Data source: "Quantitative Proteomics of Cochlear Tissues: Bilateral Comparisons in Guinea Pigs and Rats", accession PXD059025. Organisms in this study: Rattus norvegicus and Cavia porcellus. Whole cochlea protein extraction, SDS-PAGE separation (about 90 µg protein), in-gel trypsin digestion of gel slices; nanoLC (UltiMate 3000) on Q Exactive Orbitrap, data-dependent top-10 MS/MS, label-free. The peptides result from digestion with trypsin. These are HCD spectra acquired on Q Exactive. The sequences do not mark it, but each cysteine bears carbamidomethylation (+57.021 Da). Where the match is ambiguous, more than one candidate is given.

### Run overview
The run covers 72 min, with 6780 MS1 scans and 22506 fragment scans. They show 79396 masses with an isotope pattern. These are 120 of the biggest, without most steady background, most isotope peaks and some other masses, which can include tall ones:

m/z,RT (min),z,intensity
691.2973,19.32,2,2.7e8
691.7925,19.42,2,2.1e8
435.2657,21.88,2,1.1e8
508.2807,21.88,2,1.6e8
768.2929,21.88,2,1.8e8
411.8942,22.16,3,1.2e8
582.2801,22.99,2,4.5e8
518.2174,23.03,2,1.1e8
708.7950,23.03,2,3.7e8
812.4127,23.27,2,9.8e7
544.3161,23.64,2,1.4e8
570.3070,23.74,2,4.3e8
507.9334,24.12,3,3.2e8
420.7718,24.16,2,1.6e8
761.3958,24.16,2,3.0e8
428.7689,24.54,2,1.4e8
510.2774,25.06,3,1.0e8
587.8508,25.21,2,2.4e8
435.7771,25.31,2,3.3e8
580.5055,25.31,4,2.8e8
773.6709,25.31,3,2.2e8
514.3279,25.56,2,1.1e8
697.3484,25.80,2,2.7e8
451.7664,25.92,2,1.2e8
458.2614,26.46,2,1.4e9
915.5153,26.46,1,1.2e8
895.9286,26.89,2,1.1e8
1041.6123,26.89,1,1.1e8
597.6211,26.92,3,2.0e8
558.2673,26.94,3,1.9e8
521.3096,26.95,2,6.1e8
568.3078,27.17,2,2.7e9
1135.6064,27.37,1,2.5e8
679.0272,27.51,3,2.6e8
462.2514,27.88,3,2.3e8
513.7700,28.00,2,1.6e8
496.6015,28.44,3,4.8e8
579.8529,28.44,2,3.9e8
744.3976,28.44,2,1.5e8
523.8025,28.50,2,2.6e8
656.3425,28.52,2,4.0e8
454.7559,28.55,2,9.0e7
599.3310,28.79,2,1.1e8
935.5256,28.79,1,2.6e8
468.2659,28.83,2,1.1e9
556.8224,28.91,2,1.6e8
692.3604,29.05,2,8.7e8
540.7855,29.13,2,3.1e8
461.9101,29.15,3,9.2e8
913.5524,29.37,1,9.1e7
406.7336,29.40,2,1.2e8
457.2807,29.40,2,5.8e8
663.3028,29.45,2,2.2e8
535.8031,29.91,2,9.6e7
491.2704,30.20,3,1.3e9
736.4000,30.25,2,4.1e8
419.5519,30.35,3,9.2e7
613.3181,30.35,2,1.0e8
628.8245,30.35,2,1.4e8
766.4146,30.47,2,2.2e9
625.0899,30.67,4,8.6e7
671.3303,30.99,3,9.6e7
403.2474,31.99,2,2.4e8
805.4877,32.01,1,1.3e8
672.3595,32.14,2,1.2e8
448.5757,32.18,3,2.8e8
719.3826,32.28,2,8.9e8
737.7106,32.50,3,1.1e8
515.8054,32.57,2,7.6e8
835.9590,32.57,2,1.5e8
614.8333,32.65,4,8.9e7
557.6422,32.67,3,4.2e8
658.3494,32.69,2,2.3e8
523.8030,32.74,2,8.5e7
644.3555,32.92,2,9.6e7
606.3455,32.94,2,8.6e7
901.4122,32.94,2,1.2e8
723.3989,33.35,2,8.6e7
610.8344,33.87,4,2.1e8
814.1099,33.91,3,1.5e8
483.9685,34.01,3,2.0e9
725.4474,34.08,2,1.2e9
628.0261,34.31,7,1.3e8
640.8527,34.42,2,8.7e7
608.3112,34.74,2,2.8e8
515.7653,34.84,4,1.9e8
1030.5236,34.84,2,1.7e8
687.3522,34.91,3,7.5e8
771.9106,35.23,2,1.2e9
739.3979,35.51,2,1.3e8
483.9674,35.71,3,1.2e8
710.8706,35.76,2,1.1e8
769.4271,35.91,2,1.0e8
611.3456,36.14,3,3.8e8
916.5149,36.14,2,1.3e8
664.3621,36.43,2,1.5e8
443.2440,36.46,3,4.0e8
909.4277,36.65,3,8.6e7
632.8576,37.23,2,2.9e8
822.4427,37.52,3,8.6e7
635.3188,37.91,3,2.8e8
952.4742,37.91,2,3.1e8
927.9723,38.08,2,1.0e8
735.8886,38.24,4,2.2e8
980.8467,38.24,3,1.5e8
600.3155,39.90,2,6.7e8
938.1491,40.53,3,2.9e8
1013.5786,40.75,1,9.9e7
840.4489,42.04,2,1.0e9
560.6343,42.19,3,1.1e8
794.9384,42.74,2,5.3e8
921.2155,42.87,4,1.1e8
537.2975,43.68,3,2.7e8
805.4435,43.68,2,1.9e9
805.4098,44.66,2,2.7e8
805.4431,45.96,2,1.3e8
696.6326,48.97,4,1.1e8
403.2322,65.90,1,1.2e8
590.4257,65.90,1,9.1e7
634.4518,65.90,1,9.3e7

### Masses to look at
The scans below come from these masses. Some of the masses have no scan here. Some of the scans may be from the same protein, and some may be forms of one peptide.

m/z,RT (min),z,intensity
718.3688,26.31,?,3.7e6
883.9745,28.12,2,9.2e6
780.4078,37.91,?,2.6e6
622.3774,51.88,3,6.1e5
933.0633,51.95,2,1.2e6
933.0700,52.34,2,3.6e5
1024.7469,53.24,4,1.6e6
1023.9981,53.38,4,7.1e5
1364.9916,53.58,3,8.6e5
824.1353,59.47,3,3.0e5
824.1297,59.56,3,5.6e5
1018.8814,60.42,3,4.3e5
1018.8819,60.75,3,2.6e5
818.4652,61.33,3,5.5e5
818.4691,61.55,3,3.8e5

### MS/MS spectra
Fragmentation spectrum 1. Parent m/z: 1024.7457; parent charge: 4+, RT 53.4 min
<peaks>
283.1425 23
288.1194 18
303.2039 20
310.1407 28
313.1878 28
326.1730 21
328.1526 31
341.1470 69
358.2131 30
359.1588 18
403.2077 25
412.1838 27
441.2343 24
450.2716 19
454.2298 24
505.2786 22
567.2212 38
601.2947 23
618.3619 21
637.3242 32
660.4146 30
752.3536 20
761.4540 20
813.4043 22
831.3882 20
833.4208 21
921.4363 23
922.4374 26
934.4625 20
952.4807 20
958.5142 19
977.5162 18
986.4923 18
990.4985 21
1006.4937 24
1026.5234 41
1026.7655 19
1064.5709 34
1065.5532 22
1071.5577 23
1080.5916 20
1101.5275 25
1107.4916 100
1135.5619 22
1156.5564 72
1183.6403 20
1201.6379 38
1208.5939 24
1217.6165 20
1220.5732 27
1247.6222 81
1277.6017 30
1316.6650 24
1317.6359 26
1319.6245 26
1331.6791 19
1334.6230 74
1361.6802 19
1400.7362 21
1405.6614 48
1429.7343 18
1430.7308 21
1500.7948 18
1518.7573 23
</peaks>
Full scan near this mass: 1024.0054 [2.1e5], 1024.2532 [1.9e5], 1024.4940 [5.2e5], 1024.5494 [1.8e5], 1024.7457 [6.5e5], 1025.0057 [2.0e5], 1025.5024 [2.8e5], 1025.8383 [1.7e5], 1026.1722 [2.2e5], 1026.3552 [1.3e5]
Candidates:
1. VYAEADSQENADSLAHEVSLAVFQLAGGIGERPTPSFCG picked at isotope +3, tentative, 45%
2. VYAEADSQEN[Deamidated]ADSLAHEVSLAVFQLAGGIGERPTPSFCG picked at isotope +2, doubtful, 10%
The extra dalton could be deamidation or an isotope peak.
Ions assigned under the best match: 313.1878 [internal-QLA] | 567.2212 [y5] | 921.4363 [y8] | 922.4374 [y8 M+1] | 1107.4916 [y10] | 1208.5939 [b35(3+)] | 1220.5732 [y11] | 1277.6017 [y12] | 1334.6230 [y13] | 1400.7362 [y27(2+)] | 1405.6614 [y14] | 1518.7573 [y15]

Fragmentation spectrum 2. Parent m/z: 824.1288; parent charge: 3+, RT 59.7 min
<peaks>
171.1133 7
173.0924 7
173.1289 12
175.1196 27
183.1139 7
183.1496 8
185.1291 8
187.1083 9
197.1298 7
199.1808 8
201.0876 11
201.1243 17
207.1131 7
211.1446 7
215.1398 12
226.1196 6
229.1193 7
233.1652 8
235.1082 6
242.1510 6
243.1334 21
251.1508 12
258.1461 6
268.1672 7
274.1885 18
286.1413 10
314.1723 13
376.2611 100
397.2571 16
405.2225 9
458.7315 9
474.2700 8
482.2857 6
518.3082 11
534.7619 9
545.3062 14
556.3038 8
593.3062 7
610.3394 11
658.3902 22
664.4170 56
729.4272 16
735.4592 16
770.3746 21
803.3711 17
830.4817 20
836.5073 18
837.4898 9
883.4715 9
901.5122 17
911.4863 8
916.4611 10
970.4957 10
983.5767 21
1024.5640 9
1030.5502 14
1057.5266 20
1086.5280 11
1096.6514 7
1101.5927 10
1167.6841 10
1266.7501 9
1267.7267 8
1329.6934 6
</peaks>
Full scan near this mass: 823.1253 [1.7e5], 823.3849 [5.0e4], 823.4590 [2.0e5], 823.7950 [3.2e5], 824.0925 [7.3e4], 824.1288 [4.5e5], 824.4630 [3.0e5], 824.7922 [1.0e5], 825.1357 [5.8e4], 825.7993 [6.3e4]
Candidates:
1. ASGQAQM[Oxidation]LLSTVVALFTAPGLHLK picked at isotope +1, fairly confident, 90%
Ions assigned: 226.1196 [internal-APG] | 268.1672 [internal-PGL] | 397.2571 [y3] | 518.3082 [internal-PGLHL] | 664.4170 [y6] | 735.4592 [y7] | 803.3711 [b8] | 836.5073 [y8] | 916.4611 [b9] | 983.5767 [y9] | 1086.5280 [b11-18] | 1096.6514 [y10] | 1167.6841 [y11] | 1266.7501 [y12]

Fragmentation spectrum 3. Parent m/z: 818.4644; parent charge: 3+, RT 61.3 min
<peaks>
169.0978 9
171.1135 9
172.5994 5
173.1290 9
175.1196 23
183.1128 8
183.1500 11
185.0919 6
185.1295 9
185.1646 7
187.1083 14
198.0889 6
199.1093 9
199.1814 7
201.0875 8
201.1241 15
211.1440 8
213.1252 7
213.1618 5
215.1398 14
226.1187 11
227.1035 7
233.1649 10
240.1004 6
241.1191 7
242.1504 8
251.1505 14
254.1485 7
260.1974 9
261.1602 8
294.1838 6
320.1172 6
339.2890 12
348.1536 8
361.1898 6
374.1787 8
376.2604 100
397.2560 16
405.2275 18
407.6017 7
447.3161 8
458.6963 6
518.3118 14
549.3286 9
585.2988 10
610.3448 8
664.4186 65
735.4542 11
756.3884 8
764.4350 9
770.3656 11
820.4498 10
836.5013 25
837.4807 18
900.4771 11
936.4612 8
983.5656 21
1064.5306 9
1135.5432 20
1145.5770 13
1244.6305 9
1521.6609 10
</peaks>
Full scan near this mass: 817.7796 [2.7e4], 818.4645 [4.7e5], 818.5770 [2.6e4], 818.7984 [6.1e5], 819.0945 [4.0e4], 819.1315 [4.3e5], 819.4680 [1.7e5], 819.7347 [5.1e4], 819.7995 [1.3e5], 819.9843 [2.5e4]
Candidates:
1. ASGQAQMLLSTVVALFTAPGLHLK, fairly confident, 90%
Ions assigned: 198.0889 [b3-18] | 226.1187 [internal-APG] | 260.1974 [y2] | 397.2560 [y3] | 405.2275 [internal-PGLH] | 518.3118 [internal-PGLHL] | 664.4186 [y6] | 735.4542 [y7] | 836.5013 [y8] | 900.4771 [b9] | 983.5656 [y9]

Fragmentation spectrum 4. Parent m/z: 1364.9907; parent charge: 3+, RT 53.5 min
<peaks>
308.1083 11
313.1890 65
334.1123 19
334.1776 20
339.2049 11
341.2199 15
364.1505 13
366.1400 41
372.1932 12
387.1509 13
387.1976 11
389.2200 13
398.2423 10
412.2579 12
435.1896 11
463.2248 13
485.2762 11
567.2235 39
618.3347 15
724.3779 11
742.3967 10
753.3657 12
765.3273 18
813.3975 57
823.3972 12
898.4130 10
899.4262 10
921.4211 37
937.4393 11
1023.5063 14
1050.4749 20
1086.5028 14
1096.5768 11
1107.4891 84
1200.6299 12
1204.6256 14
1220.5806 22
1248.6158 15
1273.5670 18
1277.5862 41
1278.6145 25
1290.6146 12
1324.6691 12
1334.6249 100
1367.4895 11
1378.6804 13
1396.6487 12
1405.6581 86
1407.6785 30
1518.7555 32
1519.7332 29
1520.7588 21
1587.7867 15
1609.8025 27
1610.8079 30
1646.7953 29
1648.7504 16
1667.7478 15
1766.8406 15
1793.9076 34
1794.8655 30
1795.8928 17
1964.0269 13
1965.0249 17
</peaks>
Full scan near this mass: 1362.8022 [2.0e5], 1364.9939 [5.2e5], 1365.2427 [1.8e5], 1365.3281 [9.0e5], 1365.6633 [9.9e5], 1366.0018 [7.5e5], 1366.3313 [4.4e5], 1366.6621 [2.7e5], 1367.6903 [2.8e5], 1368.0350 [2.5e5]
Candidates:
1. VYAEADSQENADSLAHEVSLAVFQLAGGIGERPTPSFCG, fairly confident, 90%
Ions assigned: 313.1890 [internal-QLA] | 334.1776 [b3] | 364.1505 [internal-YAE] | 387.1509 [internal-AEAD] | 389.2200 [internal-FQL] | 435.1896 [internal-YAEA] | 463.2248 [b4] | 567.2235 [y5] | 765.3273 [y7] | 921.4211 [y8] | 1050.4749 [y9] | 1107.4891 [y10] | 1220.5806 [y11] | 1277.5862 [y12] | 1334.6249 [y13] | 1405.6581 [y14] | 1518.7555 [y15] | 1646.7953 [y16]

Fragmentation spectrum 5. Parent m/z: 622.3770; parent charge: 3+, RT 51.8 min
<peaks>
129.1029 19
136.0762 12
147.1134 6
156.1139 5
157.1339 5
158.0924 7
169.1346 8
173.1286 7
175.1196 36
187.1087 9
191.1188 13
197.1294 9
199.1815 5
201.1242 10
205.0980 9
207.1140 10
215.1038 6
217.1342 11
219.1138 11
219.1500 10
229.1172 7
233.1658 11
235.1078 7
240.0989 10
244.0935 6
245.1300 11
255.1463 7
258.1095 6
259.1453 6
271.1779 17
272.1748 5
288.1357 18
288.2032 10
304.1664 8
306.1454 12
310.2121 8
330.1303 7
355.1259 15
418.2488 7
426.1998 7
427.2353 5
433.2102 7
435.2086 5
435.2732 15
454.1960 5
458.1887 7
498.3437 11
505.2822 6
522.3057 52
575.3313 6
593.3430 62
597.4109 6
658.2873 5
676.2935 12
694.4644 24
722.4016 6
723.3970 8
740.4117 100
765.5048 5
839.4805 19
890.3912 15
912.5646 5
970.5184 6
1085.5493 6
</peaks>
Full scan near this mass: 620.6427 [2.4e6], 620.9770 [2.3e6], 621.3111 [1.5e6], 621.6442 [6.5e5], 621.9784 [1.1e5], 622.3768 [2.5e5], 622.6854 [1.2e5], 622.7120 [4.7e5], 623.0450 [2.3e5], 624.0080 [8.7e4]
Candidates:
1. QPFVLSLAPFAPVILPR, fairly confident, 90%
Ions assigned: 158.0924 [y1-17] | 175.1196 [y1] | 255.1463 [y2-17] | 272.1748 [y2] | 498.3437 [y4] | 597.4109 [y5] | 694.4644 [y6] | 765.5048 [y7] | 839.4805 [b8-17] | 912.5646 [y8]

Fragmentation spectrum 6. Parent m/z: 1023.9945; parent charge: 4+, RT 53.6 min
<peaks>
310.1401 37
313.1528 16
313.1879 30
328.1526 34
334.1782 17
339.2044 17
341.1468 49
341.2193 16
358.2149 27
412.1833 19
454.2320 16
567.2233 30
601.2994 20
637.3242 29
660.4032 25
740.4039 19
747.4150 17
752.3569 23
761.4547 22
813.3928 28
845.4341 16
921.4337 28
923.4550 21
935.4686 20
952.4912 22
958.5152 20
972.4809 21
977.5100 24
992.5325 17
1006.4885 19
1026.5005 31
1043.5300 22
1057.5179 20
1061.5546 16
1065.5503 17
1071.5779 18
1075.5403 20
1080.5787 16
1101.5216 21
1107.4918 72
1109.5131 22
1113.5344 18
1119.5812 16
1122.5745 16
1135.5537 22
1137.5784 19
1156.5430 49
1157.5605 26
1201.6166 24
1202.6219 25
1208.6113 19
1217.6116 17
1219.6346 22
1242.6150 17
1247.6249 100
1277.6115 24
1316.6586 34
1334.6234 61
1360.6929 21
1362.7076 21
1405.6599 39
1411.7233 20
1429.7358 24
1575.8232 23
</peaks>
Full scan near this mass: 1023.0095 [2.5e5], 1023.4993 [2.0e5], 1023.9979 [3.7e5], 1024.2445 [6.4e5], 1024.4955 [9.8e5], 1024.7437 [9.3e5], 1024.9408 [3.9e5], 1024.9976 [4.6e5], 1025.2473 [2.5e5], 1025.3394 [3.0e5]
The same neutral mass as scan 4, at another charge and at about the same time. The peaks in common include that scan's b3, y5, y8, y10, y12, y13 and y14.
Candidates:
1. VYAEADSQENADSLAHEVSLAVFQLAGGIGERPTPSFCG, tentative, 60%
Ions assigned: 334.1782 [b3] | 567.2233 [y5] | 921.4337 [y8] | 972.4809 [y28(3+)] | 1107.4918 [y10] | 1208.6113 [b35(3+)] | 1277.6115 [y12] | 1334.6234 [y13] | 1405.6599 [y14]

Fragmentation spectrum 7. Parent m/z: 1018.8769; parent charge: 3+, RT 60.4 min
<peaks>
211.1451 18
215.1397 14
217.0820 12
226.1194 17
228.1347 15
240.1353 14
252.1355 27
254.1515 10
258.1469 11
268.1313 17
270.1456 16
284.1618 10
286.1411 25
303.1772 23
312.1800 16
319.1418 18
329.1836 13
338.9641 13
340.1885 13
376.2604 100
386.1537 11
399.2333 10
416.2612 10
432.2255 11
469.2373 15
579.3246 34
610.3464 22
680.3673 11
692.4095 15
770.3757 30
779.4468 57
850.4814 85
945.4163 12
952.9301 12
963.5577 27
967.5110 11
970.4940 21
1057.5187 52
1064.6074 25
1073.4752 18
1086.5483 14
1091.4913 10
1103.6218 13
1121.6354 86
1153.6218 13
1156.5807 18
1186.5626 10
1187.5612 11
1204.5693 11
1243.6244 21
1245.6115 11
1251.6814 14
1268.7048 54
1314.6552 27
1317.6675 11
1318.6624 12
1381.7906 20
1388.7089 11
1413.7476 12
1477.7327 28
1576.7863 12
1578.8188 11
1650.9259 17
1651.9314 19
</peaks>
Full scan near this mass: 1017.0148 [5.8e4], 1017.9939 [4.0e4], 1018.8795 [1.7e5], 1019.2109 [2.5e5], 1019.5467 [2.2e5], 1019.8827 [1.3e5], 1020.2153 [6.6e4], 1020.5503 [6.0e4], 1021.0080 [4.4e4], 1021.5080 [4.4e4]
Candidates:
1. TLSEEGSTASGAILSPTALFGTLASLYLGAR, confident, 99%
Ions assigned: 215.1397 [b2] | 217.0820 [internal-SE] | 252.1355 [internal-PTA-18] | 268.1313 [internal-SPT-18] | 270.1456 [internal-PTA] | 284.1618 [b3-18] | 286.1411 [internal-SPT] | 303.1772 [y3] | 329.1836 [internal-SGAI] | 399.2333 [y4-17] | 416.2612 [y4] | 579.3246 [y5] | 692.4095 [y6] | 779.4468 [y7] | 850.4814 [y8] | 945.4163 [b10-18] | 963.5577 [y9] | 1064.6074 [y10] | 1073.4752 [b12-18] | 1091.4913 [b12] | 1103.6218 [y11-18] | 1121.6354 [y11] | 1186.5626 [b13-18] | 1187.5612 [b13-18 M+1] | 1204.5693 [b13] | 1251.6814 [y12-17] | 1268.7048 [y12] | 1317.6675 [b14] | 1318.6624 [b14 M+1] | 1381.7906 [y13] | 1650.9259 [y16] | 1651.9314 [y16 M+1]

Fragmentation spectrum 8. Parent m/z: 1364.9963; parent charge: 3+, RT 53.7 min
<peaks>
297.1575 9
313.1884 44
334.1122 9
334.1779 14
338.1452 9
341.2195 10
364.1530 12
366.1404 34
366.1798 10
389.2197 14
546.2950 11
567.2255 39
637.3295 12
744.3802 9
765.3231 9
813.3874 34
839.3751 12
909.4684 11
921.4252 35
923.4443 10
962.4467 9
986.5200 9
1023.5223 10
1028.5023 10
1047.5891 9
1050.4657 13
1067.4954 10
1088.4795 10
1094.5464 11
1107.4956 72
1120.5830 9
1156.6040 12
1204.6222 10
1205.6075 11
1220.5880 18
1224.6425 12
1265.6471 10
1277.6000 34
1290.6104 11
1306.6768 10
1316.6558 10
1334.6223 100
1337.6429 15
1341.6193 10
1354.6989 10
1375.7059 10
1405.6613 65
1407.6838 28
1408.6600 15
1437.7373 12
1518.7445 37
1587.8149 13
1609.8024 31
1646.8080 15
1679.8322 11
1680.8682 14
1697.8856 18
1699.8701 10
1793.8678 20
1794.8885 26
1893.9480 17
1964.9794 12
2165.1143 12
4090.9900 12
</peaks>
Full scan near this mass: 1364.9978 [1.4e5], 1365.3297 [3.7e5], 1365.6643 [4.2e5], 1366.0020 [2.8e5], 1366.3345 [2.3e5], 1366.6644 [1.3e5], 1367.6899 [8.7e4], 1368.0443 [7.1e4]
The same precursor as scan 4 and at about the same time. The peaks in common include that scan's y9, y10, y11, y12, y13, y14, y15 and y16.
Candidates:
1. VYAEADSQENADSLAHEVSLAVFQLAGGIGERPTPSFCG, fairly confident, 90%
Ions assigned: 313.1884 [internal-QLA] | 334.1779 [b3] | 338.1452 [internal-AHE] | 364.1530 [internal-YAE] | 366.1798 [internal-HEV] | 389.2197 [internal-FQL] | 567.2255 [y5] | 765.3231 [y7] | 921.4252 [y8] | 1050.4657 [y9] | 1107.4956 [y10] | 1220.5880 [y11] | 1277.6000 [y12] | 1334.6223 [y13] | 1405.6613 [y14] | 1518.7445 [y15] | 1646.8080 [y16] | 1793.8678 [y17]

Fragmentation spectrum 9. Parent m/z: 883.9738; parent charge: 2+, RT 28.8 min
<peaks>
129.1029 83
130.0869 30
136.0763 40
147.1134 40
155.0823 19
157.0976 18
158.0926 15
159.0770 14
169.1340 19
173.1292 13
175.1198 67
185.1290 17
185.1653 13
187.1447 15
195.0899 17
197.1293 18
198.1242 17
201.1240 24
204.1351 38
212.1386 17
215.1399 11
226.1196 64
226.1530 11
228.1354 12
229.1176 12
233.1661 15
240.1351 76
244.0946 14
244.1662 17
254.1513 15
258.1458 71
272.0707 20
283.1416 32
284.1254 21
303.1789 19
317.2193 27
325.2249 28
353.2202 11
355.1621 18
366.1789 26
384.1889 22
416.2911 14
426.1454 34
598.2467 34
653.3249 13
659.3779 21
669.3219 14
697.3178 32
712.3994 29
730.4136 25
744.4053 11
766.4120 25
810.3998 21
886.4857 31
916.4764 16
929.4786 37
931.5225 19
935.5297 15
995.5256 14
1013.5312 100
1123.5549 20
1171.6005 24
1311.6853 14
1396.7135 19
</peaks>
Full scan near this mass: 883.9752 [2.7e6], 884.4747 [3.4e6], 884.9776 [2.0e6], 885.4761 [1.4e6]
Candidates:
1. KGGFYSQKVASNPDLR, doubtful, 35%
Ions assigned: 136.0763 [imm. Y] | 158.0926 [y1-17] | 175.1198 [y1] | 226.1196 [b3-17] | 995.5256 [b9]

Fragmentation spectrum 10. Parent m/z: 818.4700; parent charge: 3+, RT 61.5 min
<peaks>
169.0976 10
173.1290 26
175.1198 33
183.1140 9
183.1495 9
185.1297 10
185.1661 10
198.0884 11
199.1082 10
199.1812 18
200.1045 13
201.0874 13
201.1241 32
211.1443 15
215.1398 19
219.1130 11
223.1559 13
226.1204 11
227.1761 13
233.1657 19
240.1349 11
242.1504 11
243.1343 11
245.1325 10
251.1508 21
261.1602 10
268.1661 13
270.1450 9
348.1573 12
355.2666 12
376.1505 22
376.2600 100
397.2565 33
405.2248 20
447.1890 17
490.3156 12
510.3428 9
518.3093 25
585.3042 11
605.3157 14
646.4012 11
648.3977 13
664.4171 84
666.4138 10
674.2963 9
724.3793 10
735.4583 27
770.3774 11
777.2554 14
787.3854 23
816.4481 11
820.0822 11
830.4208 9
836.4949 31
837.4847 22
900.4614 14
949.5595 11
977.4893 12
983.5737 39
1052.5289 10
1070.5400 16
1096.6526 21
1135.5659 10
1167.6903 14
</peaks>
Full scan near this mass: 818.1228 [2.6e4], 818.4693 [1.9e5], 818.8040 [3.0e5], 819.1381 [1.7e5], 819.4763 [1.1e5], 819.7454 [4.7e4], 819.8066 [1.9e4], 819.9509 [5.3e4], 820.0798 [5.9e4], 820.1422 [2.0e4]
The same precursor as scan 3 and at about the same time. Recurring here: scan 3's b9, y3, y6, y7, y8 and y9.
Candidates:
1. ASGQAQMLLSTVVALFTAPGLHLK, fairly confident, 90%
Ions assigned: 198.0884 [b3-18] | 226.1204 [internal-APG] | 268.1661 [internal-PGL] | 270.1450 [internal-TAP] | 397.2565 [y3] | 405.2248 [internal-PGLH] | 510.3428 [y4] | 518.3093 [internal-PGLHL] | 664.4171 [y6] | 674.2963 [b7] | 735.4583 [y7] | 787.3854 [b8] | 836.4949 [y8] | 900.4614 [b9] | 983.5737 [y9] | 1070.5400 [b11-18] | 1096.6526 [y10] | 1167.6903 [y11]

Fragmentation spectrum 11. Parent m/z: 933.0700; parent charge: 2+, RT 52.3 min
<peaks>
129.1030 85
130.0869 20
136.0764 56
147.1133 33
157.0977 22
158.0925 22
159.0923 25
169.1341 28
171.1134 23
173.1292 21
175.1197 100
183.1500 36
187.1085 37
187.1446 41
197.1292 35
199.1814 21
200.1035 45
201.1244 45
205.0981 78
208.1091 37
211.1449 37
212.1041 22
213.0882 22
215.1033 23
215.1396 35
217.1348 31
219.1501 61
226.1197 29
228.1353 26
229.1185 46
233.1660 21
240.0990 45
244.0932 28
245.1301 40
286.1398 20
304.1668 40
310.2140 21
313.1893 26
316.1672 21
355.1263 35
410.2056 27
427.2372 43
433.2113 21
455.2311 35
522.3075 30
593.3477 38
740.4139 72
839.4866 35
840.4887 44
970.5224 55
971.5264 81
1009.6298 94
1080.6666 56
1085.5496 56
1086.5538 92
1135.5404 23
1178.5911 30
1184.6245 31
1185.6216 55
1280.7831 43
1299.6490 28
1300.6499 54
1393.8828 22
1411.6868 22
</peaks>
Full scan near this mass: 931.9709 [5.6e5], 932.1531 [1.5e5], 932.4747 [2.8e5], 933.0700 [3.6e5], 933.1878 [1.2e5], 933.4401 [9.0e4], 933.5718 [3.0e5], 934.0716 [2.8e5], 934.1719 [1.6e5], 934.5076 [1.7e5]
Candidates:
1. QPFVLSLAPFAPVILPR, fairly confident, 90%
Ions assigned: 158.0925 [y1-17] | 175.1197 [y1] | 208.1091 [b2-18] | 226.1197 [b2] | 455.2311 [b4-17] | 839.4866 [b8-17] | 1009.6298 [y9] | 1080.6666 [y10] | 1280.7831 [y12] | 1393.8828 [y13]

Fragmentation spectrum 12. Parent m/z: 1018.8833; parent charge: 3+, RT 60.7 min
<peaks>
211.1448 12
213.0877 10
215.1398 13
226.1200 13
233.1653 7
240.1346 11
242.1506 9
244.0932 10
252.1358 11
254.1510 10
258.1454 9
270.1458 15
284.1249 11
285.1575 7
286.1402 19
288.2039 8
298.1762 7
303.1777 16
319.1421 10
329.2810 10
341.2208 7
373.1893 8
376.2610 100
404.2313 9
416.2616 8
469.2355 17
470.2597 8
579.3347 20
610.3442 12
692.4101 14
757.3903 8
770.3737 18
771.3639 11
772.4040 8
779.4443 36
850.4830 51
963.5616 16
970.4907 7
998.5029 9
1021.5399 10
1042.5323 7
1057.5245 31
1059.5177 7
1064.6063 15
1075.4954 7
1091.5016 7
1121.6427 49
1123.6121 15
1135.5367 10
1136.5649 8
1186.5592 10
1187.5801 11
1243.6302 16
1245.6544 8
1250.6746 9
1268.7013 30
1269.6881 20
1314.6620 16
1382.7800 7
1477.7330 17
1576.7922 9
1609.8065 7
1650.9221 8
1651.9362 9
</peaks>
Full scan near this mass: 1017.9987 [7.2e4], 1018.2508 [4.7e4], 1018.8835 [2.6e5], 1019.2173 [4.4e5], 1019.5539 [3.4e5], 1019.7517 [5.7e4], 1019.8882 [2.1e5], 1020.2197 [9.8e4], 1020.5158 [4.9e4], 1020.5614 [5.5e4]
The same precursor as scan 7 and at about the same time. Shared peaks include that scan's y6, y7, y8, y9, y10, y11, y12 and y16.
Candidates:
1. TLSEEGSTASGAILSPTALFGTLASLYLGAR, fairly confident, 90%
Ions assigned: 215.1398 [b2] | 242.1506 [internal-GAI] | 252.1358 [internal-PTA-18] | 270.1458 [internal-PTA] | 286.1402 [internal-SPT] | 298.1762 [internal-LSP] | 303.1777 [y3] | 416.2616 [y4] | 579.3347 [y5] | 692.4101 [y6] | 779.4443 [y7] | 850.4830 [y8] | 963.5616 [y9] | 1064.6063 [y10] | 1091.5016 [b12] | 1121.6427 [y11] | 1186.5592 [b13-18] | 1250.6746 [y12-18] | 1268.7013 [y12] | 1650.9221 [y16] | 1651.9362 [y16 M+1]

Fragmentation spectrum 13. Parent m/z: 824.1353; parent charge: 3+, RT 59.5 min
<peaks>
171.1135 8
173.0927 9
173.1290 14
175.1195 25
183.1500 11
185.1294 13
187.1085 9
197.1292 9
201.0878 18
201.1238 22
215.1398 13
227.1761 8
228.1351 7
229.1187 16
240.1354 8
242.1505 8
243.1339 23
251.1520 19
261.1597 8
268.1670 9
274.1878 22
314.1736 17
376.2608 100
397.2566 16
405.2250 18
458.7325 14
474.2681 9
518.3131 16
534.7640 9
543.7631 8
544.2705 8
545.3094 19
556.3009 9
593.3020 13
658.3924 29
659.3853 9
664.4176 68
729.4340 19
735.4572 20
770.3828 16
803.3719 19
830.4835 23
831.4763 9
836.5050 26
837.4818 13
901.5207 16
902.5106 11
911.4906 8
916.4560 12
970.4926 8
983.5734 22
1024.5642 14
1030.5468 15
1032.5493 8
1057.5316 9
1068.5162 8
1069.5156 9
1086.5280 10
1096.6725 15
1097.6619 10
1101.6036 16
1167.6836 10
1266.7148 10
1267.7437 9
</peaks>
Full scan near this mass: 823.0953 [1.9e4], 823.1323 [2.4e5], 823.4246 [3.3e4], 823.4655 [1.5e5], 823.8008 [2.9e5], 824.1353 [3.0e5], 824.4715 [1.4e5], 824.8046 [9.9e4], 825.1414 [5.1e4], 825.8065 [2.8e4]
Candidates:
1. ASGQAQM[Oxidation]LLSTVVALFTAPGLHLK picked at isotope +1, fairly confident, 90%
Ions assigned: 268.1670 [internal-PGL] | 397.2566 [y3] | 405.2250 [internal-PGLH] | 518.3131 [internal-PGLHL] | 664.4176 [y6] | 735.4572 [y7] | 803.3719 [b8] | 836.5050 [y8] | 916.4560 [b9] | 983.5734 [y9] | 1086.5280 [b11-18] | 1096.6725 [y10] | 1167.6836 [y11]

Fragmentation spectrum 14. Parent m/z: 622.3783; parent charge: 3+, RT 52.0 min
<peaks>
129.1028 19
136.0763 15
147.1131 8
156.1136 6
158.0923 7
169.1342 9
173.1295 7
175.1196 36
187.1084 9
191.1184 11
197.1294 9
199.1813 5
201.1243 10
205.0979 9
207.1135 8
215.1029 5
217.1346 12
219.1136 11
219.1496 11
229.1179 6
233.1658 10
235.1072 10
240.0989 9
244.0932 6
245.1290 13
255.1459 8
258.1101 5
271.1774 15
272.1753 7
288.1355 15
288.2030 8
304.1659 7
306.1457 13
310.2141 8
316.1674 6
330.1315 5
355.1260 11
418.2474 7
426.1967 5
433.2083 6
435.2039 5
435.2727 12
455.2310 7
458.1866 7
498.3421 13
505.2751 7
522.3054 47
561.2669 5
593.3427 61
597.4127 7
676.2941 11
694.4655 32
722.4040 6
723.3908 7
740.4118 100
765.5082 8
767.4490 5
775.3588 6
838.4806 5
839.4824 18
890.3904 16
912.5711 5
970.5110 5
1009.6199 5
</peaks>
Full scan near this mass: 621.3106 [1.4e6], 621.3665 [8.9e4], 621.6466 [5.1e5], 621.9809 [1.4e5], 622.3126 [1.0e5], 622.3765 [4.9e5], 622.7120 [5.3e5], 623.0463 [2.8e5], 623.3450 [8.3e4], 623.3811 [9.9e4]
Same precursor as scan 5 and at about the same time. Shared peaks include scan 5's y1, y2, y4, y5, y6, y7 and y8.
Candidates:
1. QPFVLSLAPFAPVILPR, confident, 99%
Ions assigned: 158.0923 [y1-17] | 175.1196 [y1] | 255.1459 [y2-17] | 272.1753 [y2] | 310.2141 [internal-PVI] | 316.1674 [internal-APF] | 455.2310 [b4-17] | 498.3421 [y4] | 597.4127 [y5] | 694.4655 [y6] | 765.5082 [y7] | 767.4490 [b7-18] | 838.4806 [b8-18] | 912.5711 [y8] | 1009.6199 [y9]

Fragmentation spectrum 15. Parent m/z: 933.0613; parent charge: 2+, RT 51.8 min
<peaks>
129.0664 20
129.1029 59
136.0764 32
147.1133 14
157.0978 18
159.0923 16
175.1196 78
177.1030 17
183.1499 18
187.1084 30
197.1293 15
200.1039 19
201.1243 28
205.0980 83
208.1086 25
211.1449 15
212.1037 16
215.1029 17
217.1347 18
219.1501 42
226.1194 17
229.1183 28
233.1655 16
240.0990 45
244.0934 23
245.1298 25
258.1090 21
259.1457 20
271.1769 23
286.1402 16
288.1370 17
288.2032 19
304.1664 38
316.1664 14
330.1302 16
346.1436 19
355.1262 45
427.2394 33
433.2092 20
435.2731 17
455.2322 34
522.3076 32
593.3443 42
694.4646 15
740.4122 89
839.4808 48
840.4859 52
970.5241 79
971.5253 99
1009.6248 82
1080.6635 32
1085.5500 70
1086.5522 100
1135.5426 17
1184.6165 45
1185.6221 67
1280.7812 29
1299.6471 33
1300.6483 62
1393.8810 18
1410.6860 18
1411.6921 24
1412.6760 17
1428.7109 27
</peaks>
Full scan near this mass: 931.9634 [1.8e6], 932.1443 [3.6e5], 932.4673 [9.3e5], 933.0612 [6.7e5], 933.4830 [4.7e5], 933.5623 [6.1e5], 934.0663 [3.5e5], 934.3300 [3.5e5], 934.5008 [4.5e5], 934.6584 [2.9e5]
The same neutral mass as scan 14, at another charge and at about the same time. Recurring here: scan 14's y1, y6 and y9.
Candidates:
1. QPFVLSLAPFAPVILPR, fairly confident, 90%
Ions assigned: 175.1196 [y1] | 208.1086 [b2-18] | 226.1194 [b2] | 455.2322 [b4-17] | 694.4646 [y6] | 1009.6248 [y9] | 1080.6635 [y10] | 1280.7812 [y12]

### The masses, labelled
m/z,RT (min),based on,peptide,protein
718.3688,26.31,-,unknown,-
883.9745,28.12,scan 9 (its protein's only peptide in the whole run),KGGFYSQKVASNPDLR (only a guess),"Smpdl3a, if the peptide is right (rests on one peptide)"
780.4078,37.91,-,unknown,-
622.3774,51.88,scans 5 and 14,QPFVLSLAPFAPVILPR,AGT
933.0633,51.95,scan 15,QPFVLSLAPFAPVILPR,AGT
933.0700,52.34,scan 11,QPFVLSLAPFAPVILPR,AGT
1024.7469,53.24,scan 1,VYAEADSQENADSLAHEVSLAVFQLAGGIGERPTPSFCG picked at isotope +3 (only a guess),"PGM3, if the peptide is right"
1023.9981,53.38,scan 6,VYAEADSQENADSLAHEVSLAVFQLAGGIGERPTPSFCG (uncertain),"PGM3, if the peptide is right"
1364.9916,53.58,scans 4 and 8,VYAEADSQENADSLAHEVSLAVFQLAGGIGERPTPSFCG,PGM3
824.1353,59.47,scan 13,ASGQAQM[Oxidation]LLSTVVALFTAPGLHLK picked at isotope +1,AGT
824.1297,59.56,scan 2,ASGQAQM[Oxidation]LLSTVVALFTAPGLHLK picked at isotope +1,AGT
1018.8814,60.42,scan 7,TLSEEGSTASGAILSPTALFGTLASLYLGAR,AGT
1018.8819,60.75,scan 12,TLSEEGSTASGAILSPTALFGTLASLYLGAR,AGT
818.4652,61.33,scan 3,ASGQAQMLLSTVVALFTAPGLHLK,AGT
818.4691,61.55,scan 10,ASGQAQMLLSTVVALFTAPGLHLK,AGT

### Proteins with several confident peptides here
- Scans 2, 3, 5, 7, 10, 11, 12, 13, 14 and 15: 3 peptides of Angiotensinogen (AGT, A0A286X772). These scans cover residues 111-141 and 187-227 of its 477 residues.